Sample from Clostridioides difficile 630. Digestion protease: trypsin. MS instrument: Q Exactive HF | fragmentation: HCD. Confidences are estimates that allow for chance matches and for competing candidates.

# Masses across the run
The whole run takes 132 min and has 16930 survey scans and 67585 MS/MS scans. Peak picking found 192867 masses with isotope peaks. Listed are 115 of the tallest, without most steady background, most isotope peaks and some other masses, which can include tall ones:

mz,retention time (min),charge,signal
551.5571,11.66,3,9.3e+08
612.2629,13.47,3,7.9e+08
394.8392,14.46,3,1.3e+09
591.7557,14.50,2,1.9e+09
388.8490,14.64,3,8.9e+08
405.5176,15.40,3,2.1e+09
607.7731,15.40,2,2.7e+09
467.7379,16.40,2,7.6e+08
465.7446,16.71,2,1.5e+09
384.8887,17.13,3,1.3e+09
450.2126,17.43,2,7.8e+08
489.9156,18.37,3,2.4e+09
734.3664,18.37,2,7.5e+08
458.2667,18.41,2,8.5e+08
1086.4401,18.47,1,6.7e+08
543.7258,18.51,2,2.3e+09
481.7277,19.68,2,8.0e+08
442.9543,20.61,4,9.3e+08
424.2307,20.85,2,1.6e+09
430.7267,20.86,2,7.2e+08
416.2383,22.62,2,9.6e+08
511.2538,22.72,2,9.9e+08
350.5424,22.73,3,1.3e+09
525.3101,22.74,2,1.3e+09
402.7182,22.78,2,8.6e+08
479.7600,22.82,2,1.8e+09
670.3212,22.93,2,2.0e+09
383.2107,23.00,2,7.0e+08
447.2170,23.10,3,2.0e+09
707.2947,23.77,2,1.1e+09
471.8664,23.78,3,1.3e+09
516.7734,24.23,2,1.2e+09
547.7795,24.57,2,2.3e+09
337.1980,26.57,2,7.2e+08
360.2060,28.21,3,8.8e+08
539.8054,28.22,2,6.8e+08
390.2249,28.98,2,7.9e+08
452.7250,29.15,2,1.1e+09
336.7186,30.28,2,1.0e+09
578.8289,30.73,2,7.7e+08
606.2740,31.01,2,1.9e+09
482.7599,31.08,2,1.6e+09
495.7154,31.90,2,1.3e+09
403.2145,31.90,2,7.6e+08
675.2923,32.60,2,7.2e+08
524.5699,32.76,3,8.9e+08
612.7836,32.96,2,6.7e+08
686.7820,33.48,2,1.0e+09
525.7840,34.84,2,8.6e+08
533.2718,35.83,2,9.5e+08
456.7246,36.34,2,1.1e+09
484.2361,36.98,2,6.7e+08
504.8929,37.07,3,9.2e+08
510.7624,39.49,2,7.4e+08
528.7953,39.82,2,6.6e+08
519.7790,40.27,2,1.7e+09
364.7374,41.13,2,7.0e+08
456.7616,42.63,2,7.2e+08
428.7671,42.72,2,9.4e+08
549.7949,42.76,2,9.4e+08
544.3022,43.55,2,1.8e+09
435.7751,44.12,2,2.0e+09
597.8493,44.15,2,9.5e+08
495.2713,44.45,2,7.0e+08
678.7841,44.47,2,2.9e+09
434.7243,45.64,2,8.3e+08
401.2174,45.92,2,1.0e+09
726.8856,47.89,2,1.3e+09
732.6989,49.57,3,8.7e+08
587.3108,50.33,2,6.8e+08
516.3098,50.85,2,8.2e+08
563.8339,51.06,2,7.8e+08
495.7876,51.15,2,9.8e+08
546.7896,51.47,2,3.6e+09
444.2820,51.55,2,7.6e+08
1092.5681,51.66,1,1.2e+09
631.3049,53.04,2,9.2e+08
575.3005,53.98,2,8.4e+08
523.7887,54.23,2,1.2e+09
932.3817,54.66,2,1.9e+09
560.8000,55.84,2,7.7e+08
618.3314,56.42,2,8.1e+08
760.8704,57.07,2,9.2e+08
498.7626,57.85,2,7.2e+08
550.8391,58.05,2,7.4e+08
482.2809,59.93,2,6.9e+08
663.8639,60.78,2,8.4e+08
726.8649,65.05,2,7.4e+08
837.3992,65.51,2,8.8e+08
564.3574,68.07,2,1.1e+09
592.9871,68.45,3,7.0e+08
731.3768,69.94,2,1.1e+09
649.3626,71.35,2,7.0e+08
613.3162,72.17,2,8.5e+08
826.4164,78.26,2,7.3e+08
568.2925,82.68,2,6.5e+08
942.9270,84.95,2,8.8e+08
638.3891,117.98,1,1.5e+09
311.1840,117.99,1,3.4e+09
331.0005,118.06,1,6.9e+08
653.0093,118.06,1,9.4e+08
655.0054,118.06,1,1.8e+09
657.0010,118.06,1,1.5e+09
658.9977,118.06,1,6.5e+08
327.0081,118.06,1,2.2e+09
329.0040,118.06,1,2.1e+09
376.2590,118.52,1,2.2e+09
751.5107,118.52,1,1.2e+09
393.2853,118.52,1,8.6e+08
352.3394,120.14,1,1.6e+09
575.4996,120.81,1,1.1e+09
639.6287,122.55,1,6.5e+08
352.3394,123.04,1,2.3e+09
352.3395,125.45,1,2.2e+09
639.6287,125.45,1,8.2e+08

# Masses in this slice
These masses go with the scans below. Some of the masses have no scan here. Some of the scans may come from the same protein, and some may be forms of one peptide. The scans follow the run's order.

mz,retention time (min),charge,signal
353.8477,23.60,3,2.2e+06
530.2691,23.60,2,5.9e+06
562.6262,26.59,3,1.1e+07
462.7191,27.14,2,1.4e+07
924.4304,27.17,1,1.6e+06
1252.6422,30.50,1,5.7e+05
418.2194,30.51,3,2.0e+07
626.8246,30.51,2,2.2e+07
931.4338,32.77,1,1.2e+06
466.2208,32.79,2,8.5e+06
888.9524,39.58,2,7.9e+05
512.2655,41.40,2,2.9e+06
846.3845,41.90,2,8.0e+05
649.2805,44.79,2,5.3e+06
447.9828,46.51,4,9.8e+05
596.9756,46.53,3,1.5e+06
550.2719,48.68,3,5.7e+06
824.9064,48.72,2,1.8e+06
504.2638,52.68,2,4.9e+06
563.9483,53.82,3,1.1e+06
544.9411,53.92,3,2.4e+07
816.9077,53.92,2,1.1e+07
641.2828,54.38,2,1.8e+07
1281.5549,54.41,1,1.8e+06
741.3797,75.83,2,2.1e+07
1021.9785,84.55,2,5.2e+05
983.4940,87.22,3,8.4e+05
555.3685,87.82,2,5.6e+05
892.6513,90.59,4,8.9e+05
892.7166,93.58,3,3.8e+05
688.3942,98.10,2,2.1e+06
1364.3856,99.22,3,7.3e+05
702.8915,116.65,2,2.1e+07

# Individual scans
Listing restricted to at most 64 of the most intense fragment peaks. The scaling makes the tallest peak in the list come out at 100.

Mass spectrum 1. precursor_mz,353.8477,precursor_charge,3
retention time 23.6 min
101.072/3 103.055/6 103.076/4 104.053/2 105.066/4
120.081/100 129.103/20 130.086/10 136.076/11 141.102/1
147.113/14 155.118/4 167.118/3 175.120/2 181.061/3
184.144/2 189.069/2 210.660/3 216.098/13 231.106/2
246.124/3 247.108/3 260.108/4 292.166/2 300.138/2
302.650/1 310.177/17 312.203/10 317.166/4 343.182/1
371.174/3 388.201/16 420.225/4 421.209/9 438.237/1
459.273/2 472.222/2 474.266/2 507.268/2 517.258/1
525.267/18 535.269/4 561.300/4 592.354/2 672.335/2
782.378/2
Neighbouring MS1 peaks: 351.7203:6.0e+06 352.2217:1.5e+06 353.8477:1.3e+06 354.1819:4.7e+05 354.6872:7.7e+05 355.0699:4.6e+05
Identified fragments:
- y1 +K, 147.113
- y2 +Y, 310.177
- y3 +Q, 438.237
- y4 +S, 525.267
- y5 +F, 672.335
- b3 +KMG, 317.166
- b4 +A, 388.201
- b5 +F, 535.269
- y1-18, 129.103
- y1-17, 130.086
- y2-18, 292.166
- y3-18, 420.225
- y3-17, 421.209
- y7-18, 782.378
- b3-17, 300.138
- b4-17, 371.174
- b5-18, 517.258
- b6-18^2, 302.650
- MG internal, 189.069
- SQ internal, 216.098
- MGA internal, 260.108
- Q immonium, 101.072
- M immonium, 104.053
- F immonium, 120.081
- Y immonium, 136.076
Best candidate: KMGAFSQYK
Certainty: firm
Competing matches: n/a
Protein: Aldehyde-alcohol dehydrogenase (adhE_1, A0AB74Q8D4)

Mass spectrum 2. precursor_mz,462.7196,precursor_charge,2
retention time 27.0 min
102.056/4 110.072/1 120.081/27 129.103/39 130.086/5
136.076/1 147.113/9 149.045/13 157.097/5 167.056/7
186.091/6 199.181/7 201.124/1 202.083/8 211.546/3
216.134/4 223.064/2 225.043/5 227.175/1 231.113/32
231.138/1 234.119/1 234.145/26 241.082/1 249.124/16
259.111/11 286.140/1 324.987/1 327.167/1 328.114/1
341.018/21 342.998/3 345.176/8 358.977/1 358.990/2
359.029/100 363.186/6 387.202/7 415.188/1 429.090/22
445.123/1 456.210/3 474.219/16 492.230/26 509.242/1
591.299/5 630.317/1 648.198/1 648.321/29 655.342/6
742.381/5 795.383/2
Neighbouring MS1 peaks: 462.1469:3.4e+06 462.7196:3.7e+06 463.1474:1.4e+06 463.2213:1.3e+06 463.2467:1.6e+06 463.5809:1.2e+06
Identified fragments:
- y1 +K, 147.113
- y2 +S, 234.145
- y3 +E, 363.186
- y4 +E, 492.230
- y5 +V, 591.299
- y6 +G, 648.321
- y7 +F, 795.383
- y1-18, 129.103
- y1-17, 130.086
- y2-18, 216.134
- y3-18, 345.176
- y4-18, 474.219
- b2-18, 259.111
- a1, 102.056
- a2, 249.124
- GVE internal, 286.140
- F immonium, 120.081
Best candidate: EFGVEESK
Certainty: firm
Competing matches: n/a
Protein: Aldehyde-alcohol dehydrogenase (adhE_1, A0AB74Q8D4)

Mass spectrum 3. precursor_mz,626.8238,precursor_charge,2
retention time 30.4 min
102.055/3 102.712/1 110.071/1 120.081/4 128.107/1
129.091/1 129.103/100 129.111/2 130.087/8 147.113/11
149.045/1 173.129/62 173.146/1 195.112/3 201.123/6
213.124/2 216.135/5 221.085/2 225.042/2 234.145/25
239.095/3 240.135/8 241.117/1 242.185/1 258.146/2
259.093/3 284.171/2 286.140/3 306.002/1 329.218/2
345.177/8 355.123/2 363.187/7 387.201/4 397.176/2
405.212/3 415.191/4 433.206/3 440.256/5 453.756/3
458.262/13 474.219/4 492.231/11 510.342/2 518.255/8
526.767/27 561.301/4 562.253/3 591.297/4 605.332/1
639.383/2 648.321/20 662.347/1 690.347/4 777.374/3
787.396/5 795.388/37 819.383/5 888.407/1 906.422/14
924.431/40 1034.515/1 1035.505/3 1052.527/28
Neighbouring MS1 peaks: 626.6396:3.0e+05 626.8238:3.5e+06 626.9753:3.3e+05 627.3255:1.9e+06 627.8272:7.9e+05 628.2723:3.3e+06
Against scan 2, this peptide measures about 328.21 Da heavier. Recurring here: scan 2's y1, y2, y3, y4, y5, y6 and y7.
Identified fragments:
- y1 +K, 147.113
- y2 +S, 234.145
- y3 +E, 363.187
- y4 +E, 492.231
- y5 +V, 591.297
- y6 +G, 648.321
- y7 +F, 795.388
- y8 +E, 924.431
- y9 +K, 1052.527
- y9^2, 526.767
- b2 +SI, 201.123
- b3 +K, 329.218
- b4 +E, 458.262
- b5 +F, 605.332
- b6 +G, 662.347
- y1-18, 129.103
- y1-17, 130.087
- y2-18, 216.135
- y3-18, 345.177
- y4-18, 474.219
- y7-18, 777.374
- y8-18, 906.422
- y9-18, 1034.515
- y9-17, 1035.505
- y9-17^2, 518.255
- a2, 173.129
- KE-18 internal, 240.135
- IK internal, 242.185
- KE internal, 258.146
- EE internal, 259.093
- GVE internal, 286.140
- KEF-18 internal, 387.201
- KEF internal, 405.212
- EFGV internal, 433.206
- E immonium, 102.055
- F immonium, 120.081
Best candidate: SIKEFGVEESK
Certainty: firm
Competing matches: n/a
Protein: Aldehyde-alcohol dehydrogenase (adhE_1, A0AB74Q8D4)

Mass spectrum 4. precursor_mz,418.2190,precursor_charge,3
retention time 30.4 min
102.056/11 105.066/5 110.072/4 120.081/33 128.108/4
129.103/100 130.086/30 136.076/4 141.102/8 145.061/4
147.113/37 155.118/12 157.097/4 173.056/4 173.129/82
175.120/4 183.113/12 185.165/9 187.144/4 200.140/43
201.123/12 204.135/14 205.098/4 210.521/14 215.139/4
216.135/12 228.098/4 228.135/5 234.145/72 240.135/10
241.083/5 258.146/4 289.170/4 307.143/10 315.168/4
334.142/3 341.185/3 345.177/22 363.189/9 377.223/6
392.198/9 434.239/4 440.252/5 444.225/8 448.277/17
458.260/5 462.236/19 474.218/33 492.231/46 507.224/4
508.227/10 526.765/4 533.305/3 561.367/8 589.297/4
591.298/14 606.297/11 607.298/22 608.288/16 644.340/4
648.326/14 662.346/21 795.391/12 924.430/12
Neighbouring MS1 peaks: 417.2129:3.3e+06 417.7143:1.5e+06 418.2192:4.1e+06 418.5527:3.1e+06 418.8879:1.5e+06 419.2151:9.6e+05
The same neutral mass as scan 3, in a different charge state and at about the same time. The peaks in common include that scan's y2, y3, y4, y5, y6, y7, y8 and y9^2.
Identified fragments:
- y1 +K, 147.113
- y2 +S, 234.145
- y3 +E, 363.189
- y4 +E, 492.231
- y5 +V, 591.298
- y6 +G, 648.326
- y7 +F, 795.391
- y8 +E, 924.430
- y9^2 +K, 526.765
- b2 +SI, 201.123
- b4 +KE, 458.260
- b6 +FG, 662.346
- y1-18, 129.103
- y1-17, 130.086
- y2-18, 216.135
- y3-18, 345.177
- y4-18, 474.218
- b2-18, 183.113
- b4-18, 440.252
- b6-18, 644.340
- a2, 173.129
- GV internal, 157.097
- FG internal, 205.098
- KE-18 internal, 240.135
- KE internal, 258.146
- EFG internal, 334.142
- KEFG internal, 462.236
- E immonium, 102.056
- F immonium, 120.081
Best candidate: SIKEFGVEESK
Certainty: firm
Competing matches: n/a
Protein: Aldehyde-alcohol dehydrogenase (adhE_1, A0AB74Q8D4)

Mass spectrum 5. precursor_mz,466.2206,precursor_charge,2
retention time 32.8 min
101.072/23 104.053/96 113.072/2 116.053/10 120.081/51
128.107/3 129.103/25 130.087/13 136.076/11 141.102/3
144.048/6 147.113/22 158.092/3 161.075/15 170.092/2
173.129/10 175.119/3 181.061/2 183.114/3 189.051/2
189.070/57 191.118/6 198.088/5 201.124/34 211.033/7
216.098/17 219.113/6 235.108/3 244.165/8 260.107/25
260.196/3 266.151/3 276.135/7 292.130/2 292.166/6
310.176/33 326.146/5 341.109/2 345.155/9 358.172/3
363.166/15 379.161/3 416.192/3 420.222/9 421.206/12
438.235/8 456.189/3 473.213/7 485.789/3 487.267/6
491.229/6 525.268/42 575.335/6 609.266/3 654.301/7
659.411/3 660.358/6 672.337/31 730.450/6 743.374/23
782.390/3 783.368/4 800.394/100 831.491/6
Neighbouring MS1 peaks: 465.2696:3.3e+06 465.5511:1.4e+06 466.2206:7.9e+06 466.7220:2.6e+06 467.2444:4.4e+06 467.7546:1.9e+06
Against scan 1, the neutral mass is about 128.09 Da lighter. The peaks in common include scan 1's y1, y2, y3, y4 and y5. Moved by the same mass: that scan's b3 to 189.070 (b2 here), b4 to 260.107 (b3 here).
Identified fragments:
- y1 +K, 147.113
- y2 +Y, 310.176
- y3 +Q, 438.235
- y4 +S, 525.268
- y5 +F, 672.337
- y6 +A, 743.374
- y7 +G, 800.394
- b2 +MG, 189.070
- b3 +A, 260.107
- y1-18, 129.103
- y1-17, 130.087
- y2-18, 292.166
- y3-18, 420.222
- y3-17, 421.206
- y7-18, 782.390
- y7-17, 783.368
- a2, 161.075
- AF-28 internal, 191.118
- SQ-18 internal, 198.088
- SQ internal, 216.098
- AF internal, 219.113
- FS internal, 235.108
- GAF internal, 276.135
- QY internal, 292.130
- FSQ-18 internal, 345.155
- FSQ internal, 363.166
- SQY internal, 379.161
- Q immonium, 101.072
- M immonium, 104.053
- F immonium, 120.081
- Y immonium, 136.076
Best candidate: MGAFSQYK
Certainty: firm
Competing matches: n/a
Protein: Aldehyde-alcohol dehydrogenase (adhE_1, A0AB74Q8D4)

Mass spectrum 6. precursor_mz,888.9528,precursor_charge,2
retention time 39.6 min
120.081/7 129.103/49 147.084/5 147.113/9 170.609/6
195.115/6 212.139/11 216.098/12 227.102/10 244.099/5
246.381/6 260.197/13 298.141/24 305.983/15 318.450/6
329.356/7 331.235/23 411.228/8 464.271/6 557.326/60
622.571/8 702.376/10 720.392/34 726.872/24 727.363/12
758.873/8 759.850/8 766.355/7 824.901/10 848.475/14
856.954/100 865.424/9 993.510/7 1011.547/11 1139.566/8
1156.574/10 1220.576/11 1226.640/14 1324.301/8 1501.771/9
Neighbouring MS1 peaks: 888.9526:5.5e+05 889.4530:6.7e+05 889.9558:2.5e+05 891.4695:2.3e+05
Identified fragments:
- y1 +K, 147.113
- y2 +L, 260.197
- y3 +A, 331.235
- y5 +PE, 557.326
- y6 +Y, 720.392
- y7 +K, 848.475
- y8 +Y, 1011.547
- y10 +SQ, 1226.640
- y13 +GAF, 1501.771
- y14^2 +M[Oxidation], 824.901
- b7, 766.355
- b10 +YKY, 1220.576
- y1-18, 129.103
- y6-18, 702.376
- b2-64, 212.139
- b8-64, 865.424
- b9-64, 993.510
- b10-64, 1156.574
- prec-64^2, 856.954
- PEA internal, 298.141
- F immonium, 120.081
Best candidate: KM[Oxidation]GAFSQYKYPEALK
Certainty: firm
Competing matches: n/a
Protein: Aldehyde-alcohol dehydrogenase (adhE_1, A0AB74Q8D4)

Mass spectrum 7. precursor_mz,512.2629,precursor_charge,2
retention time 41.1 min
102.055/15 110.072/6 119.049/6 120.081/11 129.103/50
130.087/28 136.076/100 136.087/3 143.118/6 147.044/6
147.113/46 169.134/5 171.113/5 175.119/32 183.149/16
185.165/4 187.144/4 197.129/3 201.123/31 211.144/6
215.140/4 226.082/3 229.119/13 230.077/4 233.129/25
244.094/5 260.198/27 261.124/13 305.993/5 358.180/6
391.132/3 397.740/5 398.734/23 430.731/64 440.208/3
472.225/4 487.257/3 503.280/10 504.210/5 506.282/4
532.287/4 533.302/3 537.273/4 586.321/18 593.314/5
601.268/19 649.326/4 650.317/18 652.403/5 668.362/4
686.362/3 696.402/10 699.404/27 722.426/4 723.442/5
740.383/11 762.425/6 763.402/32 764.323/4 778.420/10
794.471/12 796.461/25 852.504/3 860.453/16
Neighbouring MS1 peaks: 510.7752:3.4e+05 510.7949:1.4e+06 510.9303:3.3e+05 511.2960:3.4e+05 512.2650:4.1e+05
Identified fragments:
- y1 +K, 147.113
- y2 +I, 260.198
- y4 +NE, 503.280
- y5 +M[Oxidation], 650.317
- y6 +L, 763.402
- y7 +P, 860.453
- y7^2, 430.731
- b2 +YP, 261.124
- b6, 764.323
- y1-18, 129.103
- y1-17, 130.087
- y5-64, 586.321
- y6-64, 699.404
- y7-64, 796.461
- y7-64^2, 398.734
- a2, 233.129
- PL-28 internal, 183.149
- PL internal, 211.144
- NE-18 internal, 226.082
- NE internal, 244.094
- PLM[Oxidation] internal, 358.180
- PLM[Oxidation]N internal, 472.225
- LM[Oxidation]NE internal, 504.210
- PLM[Oxidation]NE internal, 601.268
- E immonium, 102.055
- Y immonium, 136.076
Best candidate: YPLM[Oxidation]NEIK
Certainty: firm
Competing matches: n/a
Protein: Aldehyde-alcohol dehydrogenase (adhE_1, A0AB74Q8D4)

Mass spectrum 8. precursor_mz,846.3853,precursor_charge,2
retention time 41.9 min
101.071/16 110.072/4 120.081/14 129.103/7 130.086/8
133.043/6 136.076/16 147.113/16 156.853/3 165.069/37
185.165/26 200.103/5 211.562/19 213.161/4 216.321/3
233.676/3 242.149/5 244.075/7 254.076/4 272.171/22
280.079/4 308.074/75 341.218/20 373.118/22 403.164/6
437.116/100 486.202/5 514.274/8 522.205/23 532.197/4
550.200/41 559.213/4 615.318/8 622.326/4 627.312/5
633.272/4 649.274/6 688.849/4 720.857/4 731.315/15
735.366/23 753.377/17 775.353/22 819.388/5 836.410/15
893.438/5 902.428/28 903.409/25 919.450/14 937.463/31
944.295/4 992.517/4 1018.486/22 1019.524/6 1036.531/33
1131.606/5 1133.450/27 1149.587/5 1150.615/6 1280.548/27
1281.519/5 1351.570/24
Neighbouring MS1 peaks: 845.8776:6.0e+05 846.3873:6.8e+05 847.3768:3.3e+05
Identified fragments:
- y2 +PR, 272.171
- y5 +GAN, 514.274
- y6 +T, 615.318
- y7 +C[Carbamidomethyl], 775.353
- y8 +Q, 903.409
- y10 +DD, 1133.450
- y11 +F, 1280.548
- y12 +A, 1351.570
- b2 +VI, 213.161
- b3 +Q, 341.218
- y13-18^2, 731.315
- a2, 185.165
- Q immonium, 101.071
- F immonium, 120.081
- C(cam) immonium, 133.043
Best candidate: VIQAFDDQC[Carbamidomethyl]TGANPR
Certainty: good
Competing matches: n/a
Protein: Aldehyde-alcohol dehydrogenase (adhE_1, A0AB74Q8D4)

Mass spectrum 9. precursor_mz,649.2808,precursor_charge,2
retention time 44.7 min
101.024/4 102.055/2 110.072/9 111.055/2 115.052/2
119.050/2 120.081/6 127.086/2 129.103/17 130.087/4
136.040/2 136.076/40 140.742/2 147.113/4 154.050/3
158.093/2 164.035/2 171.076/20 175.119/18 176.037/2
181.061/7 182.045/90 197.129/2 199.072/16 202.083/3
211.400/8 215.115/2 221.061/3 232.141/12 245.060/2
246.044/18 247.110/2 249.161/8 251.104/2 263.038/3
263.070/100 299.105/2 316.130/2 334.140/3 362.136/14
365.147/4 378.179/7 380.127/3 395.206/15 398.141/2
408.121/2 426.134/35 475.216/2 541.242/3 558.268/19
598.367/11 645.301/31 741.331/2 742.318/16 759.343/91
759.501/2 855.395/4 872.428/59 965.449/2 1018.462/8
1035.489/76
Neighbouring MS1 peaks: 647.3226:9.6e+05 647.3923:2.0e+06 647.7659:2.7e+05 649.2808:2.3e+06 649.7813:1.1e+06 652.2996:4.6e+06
Identified fragments:
- y1 +R, 175.119
- y2 +G, 232.141
- y3 +Y, 395.206
- y4 +Y, 558.268
- y5 +S, 645.301
- y6 +N, 759.343
- y7 +L, 872.428
- y8 +Y, 1035.489
- b2 +DM[Oxidation], 263.070
- b3 +Y, 426.134
- y1-17, 158.093
- y2-17, 215.115
- y3-17, 378.179
- y4-17, 541.242
- y6-18, 741.331
- y6-17, 742.318
- y7-17, 855.395
- y8-17, 1018.462
- b2-64, 199.072
- b2-18, 245.060
- b3-64, 362.136
- b3-18, 408.121
- b4-64, 475.216
- a3, 398.141
- NS internal, 202.083
- SY internal, 251.104
- NSY internal, 365.147
- Y immonium, 136.076
Best candidate: DM[Oxidation]YLNSYYGR
Certainty: firm
Competing matches: n/a
Protein: Aldehyde-alcohol dehydrogenase (adhE_1, A0AB74Q8D4)

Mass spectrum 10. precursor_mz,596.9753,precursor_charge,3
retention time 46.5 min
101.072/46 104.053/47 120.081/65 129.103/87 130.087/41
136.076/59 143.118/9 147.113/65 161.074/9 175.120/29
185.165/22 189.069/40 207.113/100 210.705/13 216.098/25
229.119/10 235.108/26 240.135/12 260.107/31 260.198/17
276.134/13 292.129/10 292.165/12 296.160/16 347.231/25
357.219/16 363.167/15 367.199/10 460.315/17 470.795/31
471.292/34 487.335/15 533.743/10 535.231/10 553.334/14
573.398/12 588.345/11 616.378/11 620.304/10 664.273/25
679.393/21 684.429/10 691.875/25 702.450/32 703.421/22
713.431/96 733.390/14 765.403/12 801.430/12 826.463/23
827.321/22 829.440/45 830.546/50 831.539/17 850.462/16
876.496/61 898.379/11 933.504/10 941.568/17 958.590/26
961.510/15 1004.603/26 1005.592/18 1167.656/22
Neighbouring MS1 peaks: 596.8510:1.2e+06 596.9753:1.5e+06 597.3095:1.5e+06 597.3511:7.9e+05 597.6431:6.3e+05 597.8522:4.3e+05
Against scan 5, this peptide measures about 857.48 Da heavier. Recurring here: scan 5's b2 and b3. Shifted by that mass: that scan's y2 to 1167.656 (y9 here).
Identified fragments:
- y1 +R, 175.120
- y4 +ALK, 487.335
- y5 +E, 616.378
- y6 +P, 713.431
- y6^2, 357.219
- y7 +Y, 876.496
- y9 +YK, 1167.656
- y11^2 +SQ, 691.875
- y12^2 +F, 765.403
- y14^2 +GA, 829.440
- b2 +MG, 189.069
- b3 +A, 260.107
- a2, 161.074
- GAF internal, 276.134
- FSQ internal, 363.167
- Q immonium, 101.072
- M immonium, 104.053
- F immonium, 120.081
- Y immonium, 136.076
Best candidate: MGAFSQYKYPEALKR
Certainty: firm
Competing matches: n/a
Protein: Aldehyde-alcohol dehydrogenase (adhE_1, A0AB74Q8D4)

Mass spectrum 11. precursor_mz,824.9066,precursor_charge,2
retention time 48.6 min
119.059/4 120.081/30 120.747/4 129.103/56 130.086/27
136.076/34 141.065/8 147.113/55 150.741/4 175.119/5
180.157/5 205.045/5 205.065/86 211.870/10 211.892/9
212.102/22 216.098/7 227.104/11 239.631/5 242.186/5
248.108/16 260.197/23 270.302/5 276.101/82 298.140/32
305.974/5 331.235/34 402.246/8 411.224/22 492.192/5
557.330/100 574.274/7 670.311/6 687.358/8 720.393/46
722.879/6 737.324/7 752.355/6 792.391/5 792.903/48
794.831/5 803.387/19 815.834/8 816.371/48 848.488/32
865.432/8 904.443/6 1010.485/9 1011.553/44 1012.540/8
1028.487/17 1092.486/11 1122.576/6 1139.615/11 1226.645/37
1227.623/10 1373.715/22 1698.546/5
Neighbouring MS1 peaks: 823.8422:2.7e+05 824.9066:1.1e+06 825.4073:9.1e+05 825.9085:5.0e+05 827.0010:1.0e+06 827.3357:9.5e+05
Against scan 6, this peptide measures about 128.09 Da lighter. Shared peaks include scan 6's y1, y2, y3, y5, y6, y7, y8 and y10. Shifted by that mass: that scan's b10 to 1092.486 (b9 here).
Identified fragments:
- y1 +K, 147.113
- y2 +L, 260.197
- y3 +A, 331.235
- y5 +PE, 557.330
- y6 +Y, 720.393
- y7 +K, 848.488
- y8 +Y, 1011.553
- y9 +Q, 1139.615
- y10 +S, 1226.645
- y11 +F, 1373.715
- y11^2, 687.358
- y12^2 +A, 722.879
- b2 +M[Oxidation]G, 205.065
- b3 +A, 276.101
- b9, 1092.486
- y1-18, 129.103
- y1-17, 130.086
- y2-18, 242.186
- y9-17, 1122.576
- b2-64, 141.065
- b3-64, 212.102
- b5-18, 492.192
- b7-64, 737.324
- b9-64, 1028.487
- a3, 248.108
- prec-64^2, 792.903
- SQ internal, 216.098
- PE internal, 227.104
- PEA internal, 298.140
- PEAL internal, 411.224
- F immonium, 120.081
- Y immonium, 136.076
Best candidate: M[Oxidation]GAFSQYKYPEALK
Certainty: firm
Competing matches: n/a
Protein: Aldehyde-alcohol dehydrogenase (adhE_1, A0AB74Q8D4)

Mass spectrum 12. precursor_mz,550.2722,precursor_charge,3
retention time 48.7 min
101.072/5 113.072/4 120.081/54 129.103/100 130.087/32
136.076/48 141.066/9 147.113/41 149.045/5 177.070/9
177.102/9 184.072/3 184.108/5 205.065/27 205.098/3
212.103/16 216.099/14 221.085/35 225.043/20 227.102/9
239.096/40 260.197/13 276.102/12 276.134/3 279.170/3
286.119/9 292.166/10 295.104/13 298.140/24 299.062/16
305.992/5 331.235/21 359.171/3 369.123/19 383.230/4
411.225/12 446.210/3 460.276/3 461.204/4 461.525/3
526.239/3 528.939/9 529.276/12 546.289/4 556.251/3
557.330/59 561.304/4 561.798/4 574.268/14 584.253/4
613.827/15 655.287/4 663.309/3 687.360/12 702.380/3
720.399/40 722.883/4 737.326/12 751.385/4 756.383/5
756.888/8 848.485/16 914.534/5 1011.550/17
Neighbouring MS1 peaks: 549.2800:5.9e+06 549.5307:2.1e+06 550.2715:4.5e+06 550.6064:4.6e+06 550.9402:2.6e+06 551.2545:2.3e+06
Same neutral mass as scan 11, at another charge and at about the same time. The peaks in common include that scan's y2, y3, y5, y6, y7, y8, y11^2 and y12^2.
Identified fragments:
- y1 +K, 147.113
- y2 +L, 260.197
- y3 +A, 331.235
- y4 +E, 460.276
- y5 +P, 557.330
- y5^2, 279.170
- y6 +Y, 720.399
- y7 +K, 848.485
- y8 +Y, 1011.550
- y10^2 +SQ, 613.827
- y11^2 +F, 687.360
- y12^2 +A, 722.883
- y13^2 +G, 751.385
- b2 +M[Oxidation]G, 205.065
- b3 +A, 276.102
- y1-18, 129.103
- y1-17, 130.087
- y6-18, 702.380
- y9-18^2, 561.304
- y9-17^2, 561.798
- b2-64, 141.066
- b3-64, 212.103
- b4-64, 359.171
- b6-64, 574.268
- b7-64, 737.326
- a2, 177.070
- prec-64^3, 528.939
- SQ internal, 216.099
- PE internal, 227.102
- GAF internal, 276.134
- YK internal, 292.166
- PEA internal, 298.140
- PEAL internal, 411.225
- YPEA internal, 461.204
- Q immonium, 101.072
- F immonium, 120.081
- Y immonium, 136.076
- prec-64^3 13C, 529.276
Best candidate: M[Oxidation]GAFSQYKYPEALK
Certainty: firm
Competing matches: n/a
Protein: Aldehyde-alcohol dehydrogenase (adhE_1, A0AB74Q8D4)

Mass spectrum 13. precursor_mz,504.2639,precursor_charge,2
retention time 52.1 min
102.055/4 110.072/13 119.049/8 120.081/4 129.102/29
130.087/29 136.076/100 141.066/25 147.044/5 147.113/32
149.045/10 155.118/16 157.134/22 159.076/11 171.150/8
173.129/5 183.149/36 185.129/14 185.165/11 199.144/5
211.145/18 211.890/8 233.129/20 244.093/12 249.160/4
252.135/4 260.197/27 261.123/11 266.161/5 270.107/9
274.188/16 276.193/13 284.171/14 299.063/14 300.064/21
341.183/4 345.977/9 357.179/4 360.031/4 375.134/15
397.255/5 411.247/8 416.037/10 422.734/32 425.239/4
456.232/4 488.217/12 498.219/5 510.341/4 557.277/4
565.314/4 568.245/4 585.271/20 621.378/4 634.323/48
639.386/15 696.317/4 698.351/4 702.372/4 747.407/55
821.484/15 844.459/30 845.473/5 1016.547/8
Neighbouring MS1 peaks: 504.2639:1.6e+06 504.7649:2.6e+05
Relative to scan 7, this peptide measures about 16.00 Da lighter. Recurring here: that scan's b2, y1 and y2. Shifted by that mass, divided by the ion's charge: that scan's y5 to 634.323, y6 to 747.407, y7 to 844.459, y7^2 to 422.734.
Identified fragments:
- y1 +K, 147.113
- y2 +I, 260.197
- y5 +MNE, 634.323
- y6 +L, 747.407
- y7 +P, 844.459
- y7^2, 422.734
- b2 +YP, 261.123
- y1-18, 129.102
- y1-17, 130.087
- a2, 233.129
- PL-28 internal, 183.149
- PL internal, 211.145
- NE internal, 244.093
- NEI internal, 357.179
- MNE internal, 375.134
- LMNE internal, 488.217
- PLMNE internal, 585.271
- PLMNEI internal, 698.351
- E immonium, 102.055
- Y immonium, 136.076
Best candidate: YPLMNEIK
Certainty: firm
Competing matches: n/a
Protein: Aldehyde-alcohol dehydrogenase (adhE_1, A0AB74Q8D4)

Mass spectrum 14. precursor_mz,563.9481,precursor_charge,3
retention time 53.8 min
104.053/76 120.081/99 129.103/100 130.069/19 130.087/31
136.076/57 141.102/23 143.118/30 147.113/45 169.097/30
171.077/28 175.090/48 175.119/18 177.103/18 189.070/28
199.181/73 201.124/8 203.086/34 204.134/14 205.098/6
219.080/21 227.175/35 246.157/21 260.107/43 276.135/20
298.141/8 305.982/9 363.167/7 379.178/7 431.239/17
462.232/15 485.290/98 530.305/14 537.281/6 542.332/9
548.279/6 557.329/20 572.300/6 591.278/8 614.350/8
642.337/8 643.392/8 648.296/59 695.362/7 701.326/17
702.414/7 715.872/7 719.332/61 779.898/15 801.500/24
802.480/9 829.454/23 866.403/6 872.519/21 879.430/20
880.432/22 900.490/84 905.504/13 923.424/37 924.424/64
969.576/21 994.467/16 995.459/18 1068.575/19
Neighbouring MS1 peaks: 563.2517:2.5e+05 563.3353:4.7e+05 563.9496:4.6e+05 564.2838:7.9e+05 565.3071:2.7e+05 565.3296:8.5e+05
Compared with scan 10, this peptide measures about 99.08 Da lighter. Recurring here: scan 10's b2 and b3. Moved by the same mass, divided by the ion's charge: that scan's y9 to 1068.575 (y8 here), y11^2 to 642.337 (y10^2 here), y12^2 to 715.872 (y11^2 here), y14^2 to 779.898 (y13^2 here).
Identified fragments:
- y1 +K, 147.113
- y5, 557.329
- y7 +K[Carbamidomethyl]Y, 905.504
- y8 +Y, 1068.575
- y10^2 +SQ, 642.337
- y11^2 +F, 715.872
- y13^2 +GA, 779.898
- b2 +MG, 189.070
- b3 +A, 260.107
- y1-18, 129.103
- y1-17, 130.087
- GAF internal, 276.135
- PEA internal, 298.141
- FSQ internal, 363.167
- M immonium, 104.053
- F immonium, 120.081
- Y immonium, 136.076
Best candidate: MGAFSQYK[Carbamidomethyl]YPEALK
Certainty: fair
Competing matches: n/a
Protein: Aldehyde-alcohol dehydrogenase (adhE_1, A0AB74Q8D4), if the peptide is right

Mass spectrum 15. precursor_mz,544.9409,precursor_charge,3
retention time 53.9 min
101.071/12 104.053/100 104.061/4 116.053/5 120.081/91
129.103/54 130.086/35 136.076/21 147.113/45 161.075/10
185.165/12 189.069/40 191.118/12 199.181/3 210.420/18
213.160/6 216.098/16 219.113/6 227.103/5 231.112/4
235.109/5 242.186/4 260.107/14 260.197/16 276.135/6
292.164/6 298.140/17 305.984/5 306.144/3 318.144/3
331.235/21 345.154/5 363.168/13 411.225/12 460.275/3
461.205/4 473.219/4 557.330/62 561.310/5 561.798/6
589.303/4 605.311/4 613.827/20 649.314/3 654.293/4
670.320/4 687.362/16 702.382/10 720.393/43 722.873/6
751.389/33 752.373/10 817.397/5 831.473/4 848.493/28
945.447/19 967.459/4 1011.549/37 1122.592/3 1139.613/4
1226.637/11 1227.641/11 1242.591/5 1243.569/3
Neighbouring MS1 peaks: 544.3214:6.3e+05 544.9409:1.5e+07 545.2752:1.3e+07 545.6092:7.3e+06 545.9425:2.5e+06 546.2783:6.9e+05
Against scan 12, this peptide measures about 15.99 Da lighter. Shared peaks include scan 12's y5, y6, y7, y8, y10^2, y11^2, y12^2 and y13^2. Moved by the same mass: that scan's b2 to 189.069, b3 to 260.107.
Identified fragments:
- y1 +K, 147.113
- y2 +L, 260.197
- y3 +A, 331.235
- y4 +E, 460.275
- y5 +P, 557.330
- y6 +Y, 720.393
- y7 +K, 848.493
- y8 +Y, 1011.549
- y9 +Q, 1139.613
- y10 +S, 1226.637
- y10^2, 613.827
- y11^2 +F, 687.362
- y12^2 +A, 722.873
- y13^2 +G, 751.389
- b2 +MG, 189.069
- b3 +A, 260.107
- y1-18, 129.103
- y1-17, 130.086
- y2-18, 242.186
- y6-18, 702.382
- y7-17, 831.473
- y9-17, 1122.592
- y9-18^2, 561.310
- y9-17^2, 561.798
- y10-17^2, 605.311
- a2, 161.075
- AF-28 internal, 191.118
- SQ internal, 216.098
- AF internal, 219.113
- PE internal, 227.103
- FS internal, 235.109
- GAF internal, 276.135
- YK internal, 292.164
- PEA internal, 298.140
- AFS internal, 306.144
- FSQ-18 internal, 345.154
- FSQ internal, 363.168
- PEAL internal, 411.225
- YPEA internal, 461.205
- Q immonium, 101.071
- M immonium, 104.053
- F immonium, 120.081
- Y immonium, 136.076
- y10 13C, 1227.641
Best candidate: MGAFSQYKYPEALK
Certainty: firm
Competing matches: n/a
Protein: Aldehyde-alcohol dehydrogenase (adhE_1, A0AB74Q8D4)

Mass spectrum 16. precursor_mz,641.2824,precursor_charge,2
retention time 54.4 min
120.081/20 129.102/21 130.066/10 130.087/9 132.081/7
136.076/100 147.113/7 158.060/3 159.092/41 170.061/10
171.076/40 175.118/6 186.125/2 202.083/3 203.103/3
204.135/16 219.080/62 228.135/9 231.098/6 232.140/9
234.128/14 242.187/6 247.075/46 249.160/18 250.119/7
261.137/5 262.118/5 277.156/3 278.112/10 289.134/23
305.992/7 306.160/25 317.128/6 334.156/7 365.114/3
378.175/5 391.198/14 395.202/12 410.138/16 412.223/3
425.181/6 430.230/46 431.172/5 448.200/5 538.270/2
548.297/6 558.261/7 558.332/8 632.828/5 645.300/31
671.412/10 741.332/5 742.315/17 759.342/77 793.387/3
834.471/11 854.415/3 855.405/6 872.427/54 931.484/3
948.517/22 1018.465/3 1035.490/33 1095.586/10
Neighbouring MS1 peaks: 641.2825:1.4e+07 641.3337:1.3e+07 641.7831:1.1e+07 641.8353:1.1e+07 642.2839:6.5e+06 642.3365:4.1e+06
Compared with scan 9, this peptide measures about 16.00 Da lighter. Shared peaks include that scan's y1, y2, y3, y5, y6, y7 and y8. Moved by the same mass: that scan's b2 to 247.075, b3 to 410.138.
Identified fragments:
- y1 +R, 175.118
- y2 +G, 232.140
- y3 +Y, 395.202
- y5 +SY, 645.300
- y6 +N, 759.342
- y7 +L, 872.427
- y8 +Y, 1035.490
- b2 +DM, 247.075
- b3 +Y, 410.138
- y3-17, 378.175
- y6-18, 741.332
- y6-17, 742.315
- y7-18, 854.415
- y7-17, 855.405
- y8-17, 1018.465
- a2, 219.080
- NS internal, 202.083
- LN internal, 228.135
- YL-28 internal, 249.160
- YL internal, 277.156
- YLN internal, 391.198
- Y immonium, 136.076
Best candidate: DMYLNSYYGR
Certainty: firm
Competing matches: n/a
Protein: Aldehyde-alcohol dehydrogenase (adhE_1, A0AB74Q8D4)
Probably mixed in: WFNYLKPEGK/2 at m/z 641.34, with y1 147.113, y2 204.135, b2 334.156, y4 430.230, b3 448.200, y6 671.412, y7 834.471, y8 948.517, y9 1095.586

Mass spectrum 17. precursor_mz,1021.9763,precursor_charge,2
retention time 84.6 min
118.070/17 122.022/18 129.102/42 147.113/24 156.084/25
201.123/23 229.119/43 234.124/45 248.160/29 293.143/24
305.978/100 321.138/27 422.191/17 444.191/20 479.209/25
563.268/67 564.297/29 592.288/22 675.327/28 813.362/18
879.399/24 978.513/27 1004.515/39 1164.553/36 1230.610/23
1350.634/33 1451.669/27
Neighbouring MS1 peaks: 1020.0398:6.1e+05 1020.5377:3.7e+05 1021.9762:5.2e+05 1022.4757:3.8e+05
Identified fragments: none
Best candidate: no peptide assigned

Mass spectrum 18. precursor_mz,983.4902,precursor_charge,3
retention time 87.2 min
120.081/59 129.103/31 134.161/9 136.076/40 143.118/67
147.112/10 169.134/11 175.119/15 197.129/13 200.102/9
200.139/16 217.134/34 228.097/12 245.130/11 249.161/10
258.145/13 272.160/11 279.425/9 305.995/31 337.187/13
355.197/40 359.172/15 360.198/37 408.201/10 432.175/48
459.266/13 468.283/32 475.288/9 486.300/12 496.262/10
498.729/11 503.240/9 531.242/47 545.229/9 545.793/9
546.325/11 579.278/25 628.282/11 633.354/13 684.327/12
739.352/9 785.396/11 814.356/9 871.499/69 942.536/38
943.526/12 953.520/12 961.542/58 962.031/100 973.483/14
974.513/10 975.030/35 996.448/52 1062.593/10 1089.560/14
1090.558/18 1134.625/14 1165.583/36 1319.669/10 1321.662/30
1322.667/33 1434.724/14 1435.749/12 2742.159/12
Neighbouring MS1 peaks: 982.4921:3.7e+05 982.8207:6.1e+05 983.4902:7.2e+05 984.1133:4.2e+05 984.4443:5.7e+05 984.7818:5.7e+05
Identified fragments: none
Best candidate: unidentified

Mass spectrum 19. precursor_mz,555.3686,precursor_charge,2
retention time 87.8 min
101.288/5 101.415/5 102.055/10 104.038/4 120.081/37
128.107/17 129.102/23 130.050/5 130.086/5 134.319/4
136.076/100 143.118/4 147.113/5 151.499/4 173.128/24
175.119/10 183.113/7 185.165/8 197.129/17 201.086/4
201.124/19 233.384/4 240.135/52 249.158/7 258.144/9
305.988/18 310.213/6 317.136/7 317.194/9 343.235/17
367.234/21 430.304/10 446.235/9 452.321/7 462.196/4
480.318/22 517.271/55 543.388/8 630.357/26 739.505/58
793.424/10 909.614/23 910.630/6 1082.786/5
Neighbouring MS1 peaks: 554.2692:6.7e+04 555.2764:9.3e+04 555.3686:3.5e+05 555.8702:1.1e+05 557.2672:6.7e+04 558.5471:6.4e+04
Identified fragments:
- y1 +K, 147.113
- y4 +GII, 430.304
- y5 +I, 543.388
- y7 +PV, 739.505
- y9 +GL, 909.614
- b2 +VT, 201.124
- b3 +G, 258.144
- y1-18, 129.102
- y1-17, 130.086
- b2-18, 183.113
- b3-18, 240.135
- a2, 173.128
- LPV internal, 310.213
- GLPV internal, 367.234
- PVIGI internal, 480.318
Best candidate: VTGLPVIGIIK
Certainty: good
Competing matches: n/a
Protein: Putative N-acetylmannosamine-6-phosphate 2-epimerase (nanE, Q185B2)

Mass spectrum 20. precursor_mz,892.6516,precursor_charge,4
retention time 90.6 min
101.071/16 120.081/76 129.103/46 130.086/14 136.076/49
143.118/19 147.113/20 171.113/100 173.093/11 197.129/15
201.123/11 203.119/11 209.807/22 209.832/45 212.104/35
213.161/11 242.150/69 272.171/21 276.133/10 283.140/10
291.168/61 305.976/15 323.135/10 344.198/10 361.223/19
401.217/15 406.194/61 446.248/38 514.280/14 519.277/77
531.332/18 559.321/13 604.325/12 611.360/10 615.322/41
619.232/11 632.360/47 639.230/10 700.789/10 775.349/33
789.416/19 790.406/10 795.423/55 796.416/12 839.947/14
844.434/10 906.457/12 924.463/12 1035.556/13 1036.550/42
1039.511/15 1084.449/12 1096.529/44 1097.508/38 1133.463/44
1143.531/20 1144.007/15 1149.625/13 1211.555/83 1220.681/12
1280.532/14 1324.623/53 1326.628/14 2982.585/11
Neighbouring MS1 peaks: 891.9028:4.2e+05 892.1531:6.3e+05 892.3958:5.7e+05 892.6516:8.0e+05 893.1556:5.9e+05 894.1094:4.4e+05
Identified fragments:
- y2 +PR, 272.171
- y5 +GAN, 514.280
- y6 +T, 615.322
- y7 +C[Carbamidomethyl], 775.349
- y10 +DDQ, 1133.463
- y11 +F, 1280.532
- b20^2, 1143.531
- Q immonium, 101.071
- F immonium, 120.081
Best candidate: EFGVEESKFMDSIDEMVIQAFDDQC[Carbamidomethyl]TGANPR with an M+2 precursor
Certainty: tentative
Competing matches: n/a
Protein: Aldehyde-alcohol dehydrogenase (adhE_1, A0AB74Q8D4), if the peptide is right

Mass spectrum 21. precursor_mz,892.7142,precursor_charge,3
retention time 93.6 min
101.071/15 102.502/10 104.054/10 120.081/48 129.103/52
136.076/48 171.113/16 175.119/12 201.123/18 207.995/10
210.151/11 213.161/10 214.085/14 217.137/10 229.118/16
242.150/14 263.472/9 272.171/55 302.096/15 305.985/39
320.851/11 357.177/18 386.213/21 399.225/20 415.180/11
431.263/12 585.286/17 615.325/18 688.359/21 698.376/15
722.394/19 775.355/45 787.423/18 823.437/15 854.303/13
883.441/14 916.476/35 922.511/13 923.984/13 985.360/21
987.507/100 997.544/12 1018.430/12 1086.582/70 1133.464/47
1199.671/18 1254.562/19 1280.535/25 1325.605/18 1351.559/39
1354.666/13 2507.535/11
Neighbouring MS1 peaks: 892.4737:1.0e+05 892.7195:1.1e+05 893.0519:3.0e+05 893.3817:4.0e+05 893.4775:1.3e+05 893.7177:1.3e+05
Against scan 8, this peptide measures about 984.36 Da heavier. Shared peaks include that scan's y2, y6, y7, y10, y11 and y12.
Identified fragments:
- y1 +R, 175.119
- y2 +P, 272.171
- y3 +N, 386.213
- y6 +TGA, 615.325
- y7 +C[Carbamidomethyl], 775.355
- y9 +DQ, 1018.430
- y10 +D, 1133.464
- y11 +F, 1280.535
- y12 +A, 1351.559
- b8, 985.360
- Q immonium, 101.071
- M immonium, 104.054
- F immonium, 120.081
Best candidate: FMDSIDEM[Oxidation]VIQAFDDQC[Carbamidomethyl]TGANPR
Certainty: tentative
Competing matches: FM[Oxidation]DSIDEMVIQAFDDQC[Carbamidomethyl]TGANPR [tentative]
Protein: Aldehyde-alcohol dehydrogenase (adhE_1, A0AB74Q8D4)
Probably mixed in: LGLDADLVAEVQENLGK/2 at m/z 892.47, with b2 171.113, b4 399.225, y4 431.263, b6 585.286, y6 688.359, b7 698.376, y8 916.476, y9 987.507, y10 1086.582

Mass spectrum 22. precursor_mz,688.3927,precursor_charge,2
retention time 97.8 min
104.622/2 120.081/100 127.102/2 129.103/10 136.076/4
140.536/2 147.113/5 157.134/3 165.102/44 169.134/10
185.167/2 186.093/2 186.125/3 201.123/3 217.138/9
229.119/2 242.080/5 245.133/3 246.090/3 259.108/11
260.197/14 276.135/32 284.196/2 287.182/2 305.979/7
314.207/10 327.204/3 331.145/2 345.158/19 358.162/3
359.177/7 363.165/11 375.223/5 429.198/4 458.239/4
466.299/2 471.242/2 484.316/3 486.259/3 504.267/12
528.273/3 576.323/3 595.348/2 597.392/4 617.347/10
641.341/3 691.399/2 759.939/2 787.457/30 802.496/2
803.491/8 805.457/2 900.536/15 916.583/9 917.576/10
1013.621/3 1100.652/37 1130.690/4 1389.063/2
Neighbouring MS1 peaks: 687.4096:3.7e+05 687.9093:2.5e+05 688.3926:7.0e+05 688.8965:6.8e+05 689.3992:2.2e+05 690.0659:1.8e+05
Identified fragments:
- y1 +K, 147.113
- y2 +L, 260.197
- y3 +D, 375.223
- y4 +E, 504.267
- y5 +I, 617.347
- y7 +VA, 787.457
- y8 +L, 900.536
- y9 +L, 1013.621
- y10 +S, 1100.652
- b2 +FQ, 276.135
- b3 +S, 363.165
- y1-18, 129.103
- y4-18, 486.259
- b2-17, 259.108
- b3-18, 345.158
- b4-18, 458.239
- SL internal, 201.123
- DL internal, 229.119
- LVA internal, 284.196
- SLL internal, 314.207
- IED internal, 358.162
- AIED internal, 429.198
- IEDL internal, 471.242
- F immonium, 120.081
Best candidate: FQSLLVAIEDLK
Certainty: firm
Competing matches: n/a
Protein: Aldehyde-alcohol dehydrogenase (adhE_1, A0AB74Q8D4)

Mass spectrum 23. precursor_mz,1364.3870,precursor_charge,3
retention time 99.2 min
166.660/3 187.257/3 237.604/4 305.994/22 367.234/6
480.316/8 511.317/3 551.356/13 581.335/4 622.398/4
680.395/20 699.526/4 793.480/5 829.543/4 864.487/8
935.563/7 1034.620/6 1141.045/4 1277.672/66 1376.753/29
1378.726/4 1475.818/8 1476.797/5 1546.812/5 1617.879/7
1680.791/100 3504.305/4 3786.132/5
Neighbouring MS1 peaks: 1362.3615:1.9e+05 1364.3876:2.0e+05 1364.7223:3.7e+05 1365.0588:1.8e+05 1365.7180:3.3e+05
Identified fragments: none
Best candidate: no reliable match

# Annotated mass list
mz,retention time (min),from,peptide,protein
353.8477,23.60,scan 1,KMGAFSQYK,Aldehyde-alcohol dehydrogenase (A0AB74Q8D4)
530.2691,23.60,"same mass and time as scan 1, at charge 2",KMGAFSQYK,Aldehyde-alcohol dehydrogenase (A0AB74Q8D4)
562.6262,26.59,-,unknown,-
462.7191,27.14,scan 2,EFGVEESK,Aldehyde-alcohol dehydrogenase (A0AB74Q8D4)
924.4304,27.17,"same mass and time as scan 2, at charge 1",EFGVEESK,Aldehyde-alcohol dehydrogenase (A0AB74Q8D4)
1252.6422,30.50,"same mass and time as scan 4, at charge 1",SIKEFGVEESK,Aldehyde-alcohol dehydrogenase (A0AB74Q8D4)
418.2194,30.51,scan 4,SIKEFGVEESK,Aldehyde-alcohol dehydrogenase (A0AB74Q8D4)
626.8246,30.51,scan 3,SIKEFGVEESK,Aldehyde-alcohol dehydrogenase (A0AB74Q8D4)
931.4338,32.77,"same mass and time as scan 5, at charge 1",MGAFSQYK,Aldehyde-alcohol dehydrogenase (A0AB74Q8D4)
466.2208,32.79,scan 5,MGAFSQYK,Aldehyde-alcohol dehydrogenase (A0AB74Q8D4)
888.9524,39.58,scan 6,KM[Oxidation]GAFSQYKYPEALK,Aldehyde-alcohol dehydrogenase (A0AB74Q8D4)
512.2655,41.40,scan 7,YPLM[Oxidation]NEIK,Aldehyde-alcohol dehydrogenase (A0AB74Q8D4)
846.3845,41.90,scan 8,VIQAFDDQC[Carbamidomethyl]TGANPR,Aldehyde-alcohol dehydrogenase (A0AB74Q8D4)
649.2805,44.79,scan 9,DM[Oxidation]YLNSYYGR,Aldehyde-alcohol dehydrogenase (A0AB74Q8D4)
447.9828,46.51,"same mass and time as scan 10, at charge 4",MGAFSQYKYPEALKR,Aldehyde-alcohol dehydrogenase (A0AB74Q8D4)
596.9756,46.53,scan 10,MGAFSQYKYPEALKR,Aldehyde-alcohol dehydrogenase (A0AB74Q8D4)
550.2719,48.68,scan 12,M[Oxidation]GAFSQYKYPEALK,Aldehyde-alcohol dehydrogenase (A0AB74Q8D4)
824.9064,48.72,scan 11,M[Oxidation]GAFSQYKYPEALK,Aldehyde-alcohol dehydrogenase (A0AB74Q8D4)
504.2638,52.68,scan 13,YPLMNEIK,Aldehyde-alcohol dehydrogenase (A0AB74Q8D4)
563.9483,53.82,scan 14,MGAFSQYK[Carbamidomethyl]YPEALK (uncertain),"Aldehyde-alcohol dehydrogenase (A0AB74Q8D4), if the peptide is right"
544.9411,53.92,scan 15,MGAFSQYKYPEALK,Aldehyde-alcohol dehydrogenase (A0AB74Q8D4)
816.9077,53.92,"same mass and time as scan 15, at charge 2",MGAFSQYKYPEALK,Aldehyde-alcohol dehydrogenase (A0AB74Q8D4)
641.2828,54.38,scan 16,DMYLNSYYGR,Aldehyde-alcohol dehydrogenase (A0AB74Q8D4)
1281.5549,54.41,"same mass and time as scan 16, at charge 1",DMYLNSYYGR,Aldehyde-alcohol dehydrogenase (A0AB74Q8D4)
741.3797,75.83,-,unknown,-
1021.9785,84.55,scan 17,unknown,-
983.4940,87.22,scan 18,unknown,-
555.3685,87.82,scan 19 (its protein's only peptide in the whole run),VTGLPVIGIIK,nanE (rests on one peptide)
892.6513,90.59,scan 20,EFGVEESKFMDSIDEMVIQAFDDQC[Carbamidomethyl]TGANPR with an M+2 precursor (uncertain),"Aldehyde-alcohol dehydrogenase (A0AB74Q8D4), if the peptide is right"
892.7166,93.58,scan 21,FMDSIDEM[Oxidation]VIQAFDDQC[Carbamidomethyl]TGANPR (site uncertain),Aldehyde-alcohol dehydrogenase (A0AB74Q8D4)
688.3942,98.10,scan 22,FQSLLVAIEDLK,Aldehyde-alcohol dehydrogenase (A0AB74Q8D4)
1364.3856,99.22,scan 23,unknown,-
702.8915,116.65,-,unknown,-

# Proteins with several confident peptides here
- Scans 1, 2, 3, 4, 5, 6, 7, 8, 9, 10, 11, 12, 13, 15, 16, 21 and 22: 12 peptides of Aldehyde-alcohol dehydrogenase (adhE_1, A0AB74Q8D4). These scans cover residues 780-795, 814-825 and 833-884 of its 884 residues. Scans 14 and 20 may belong here too.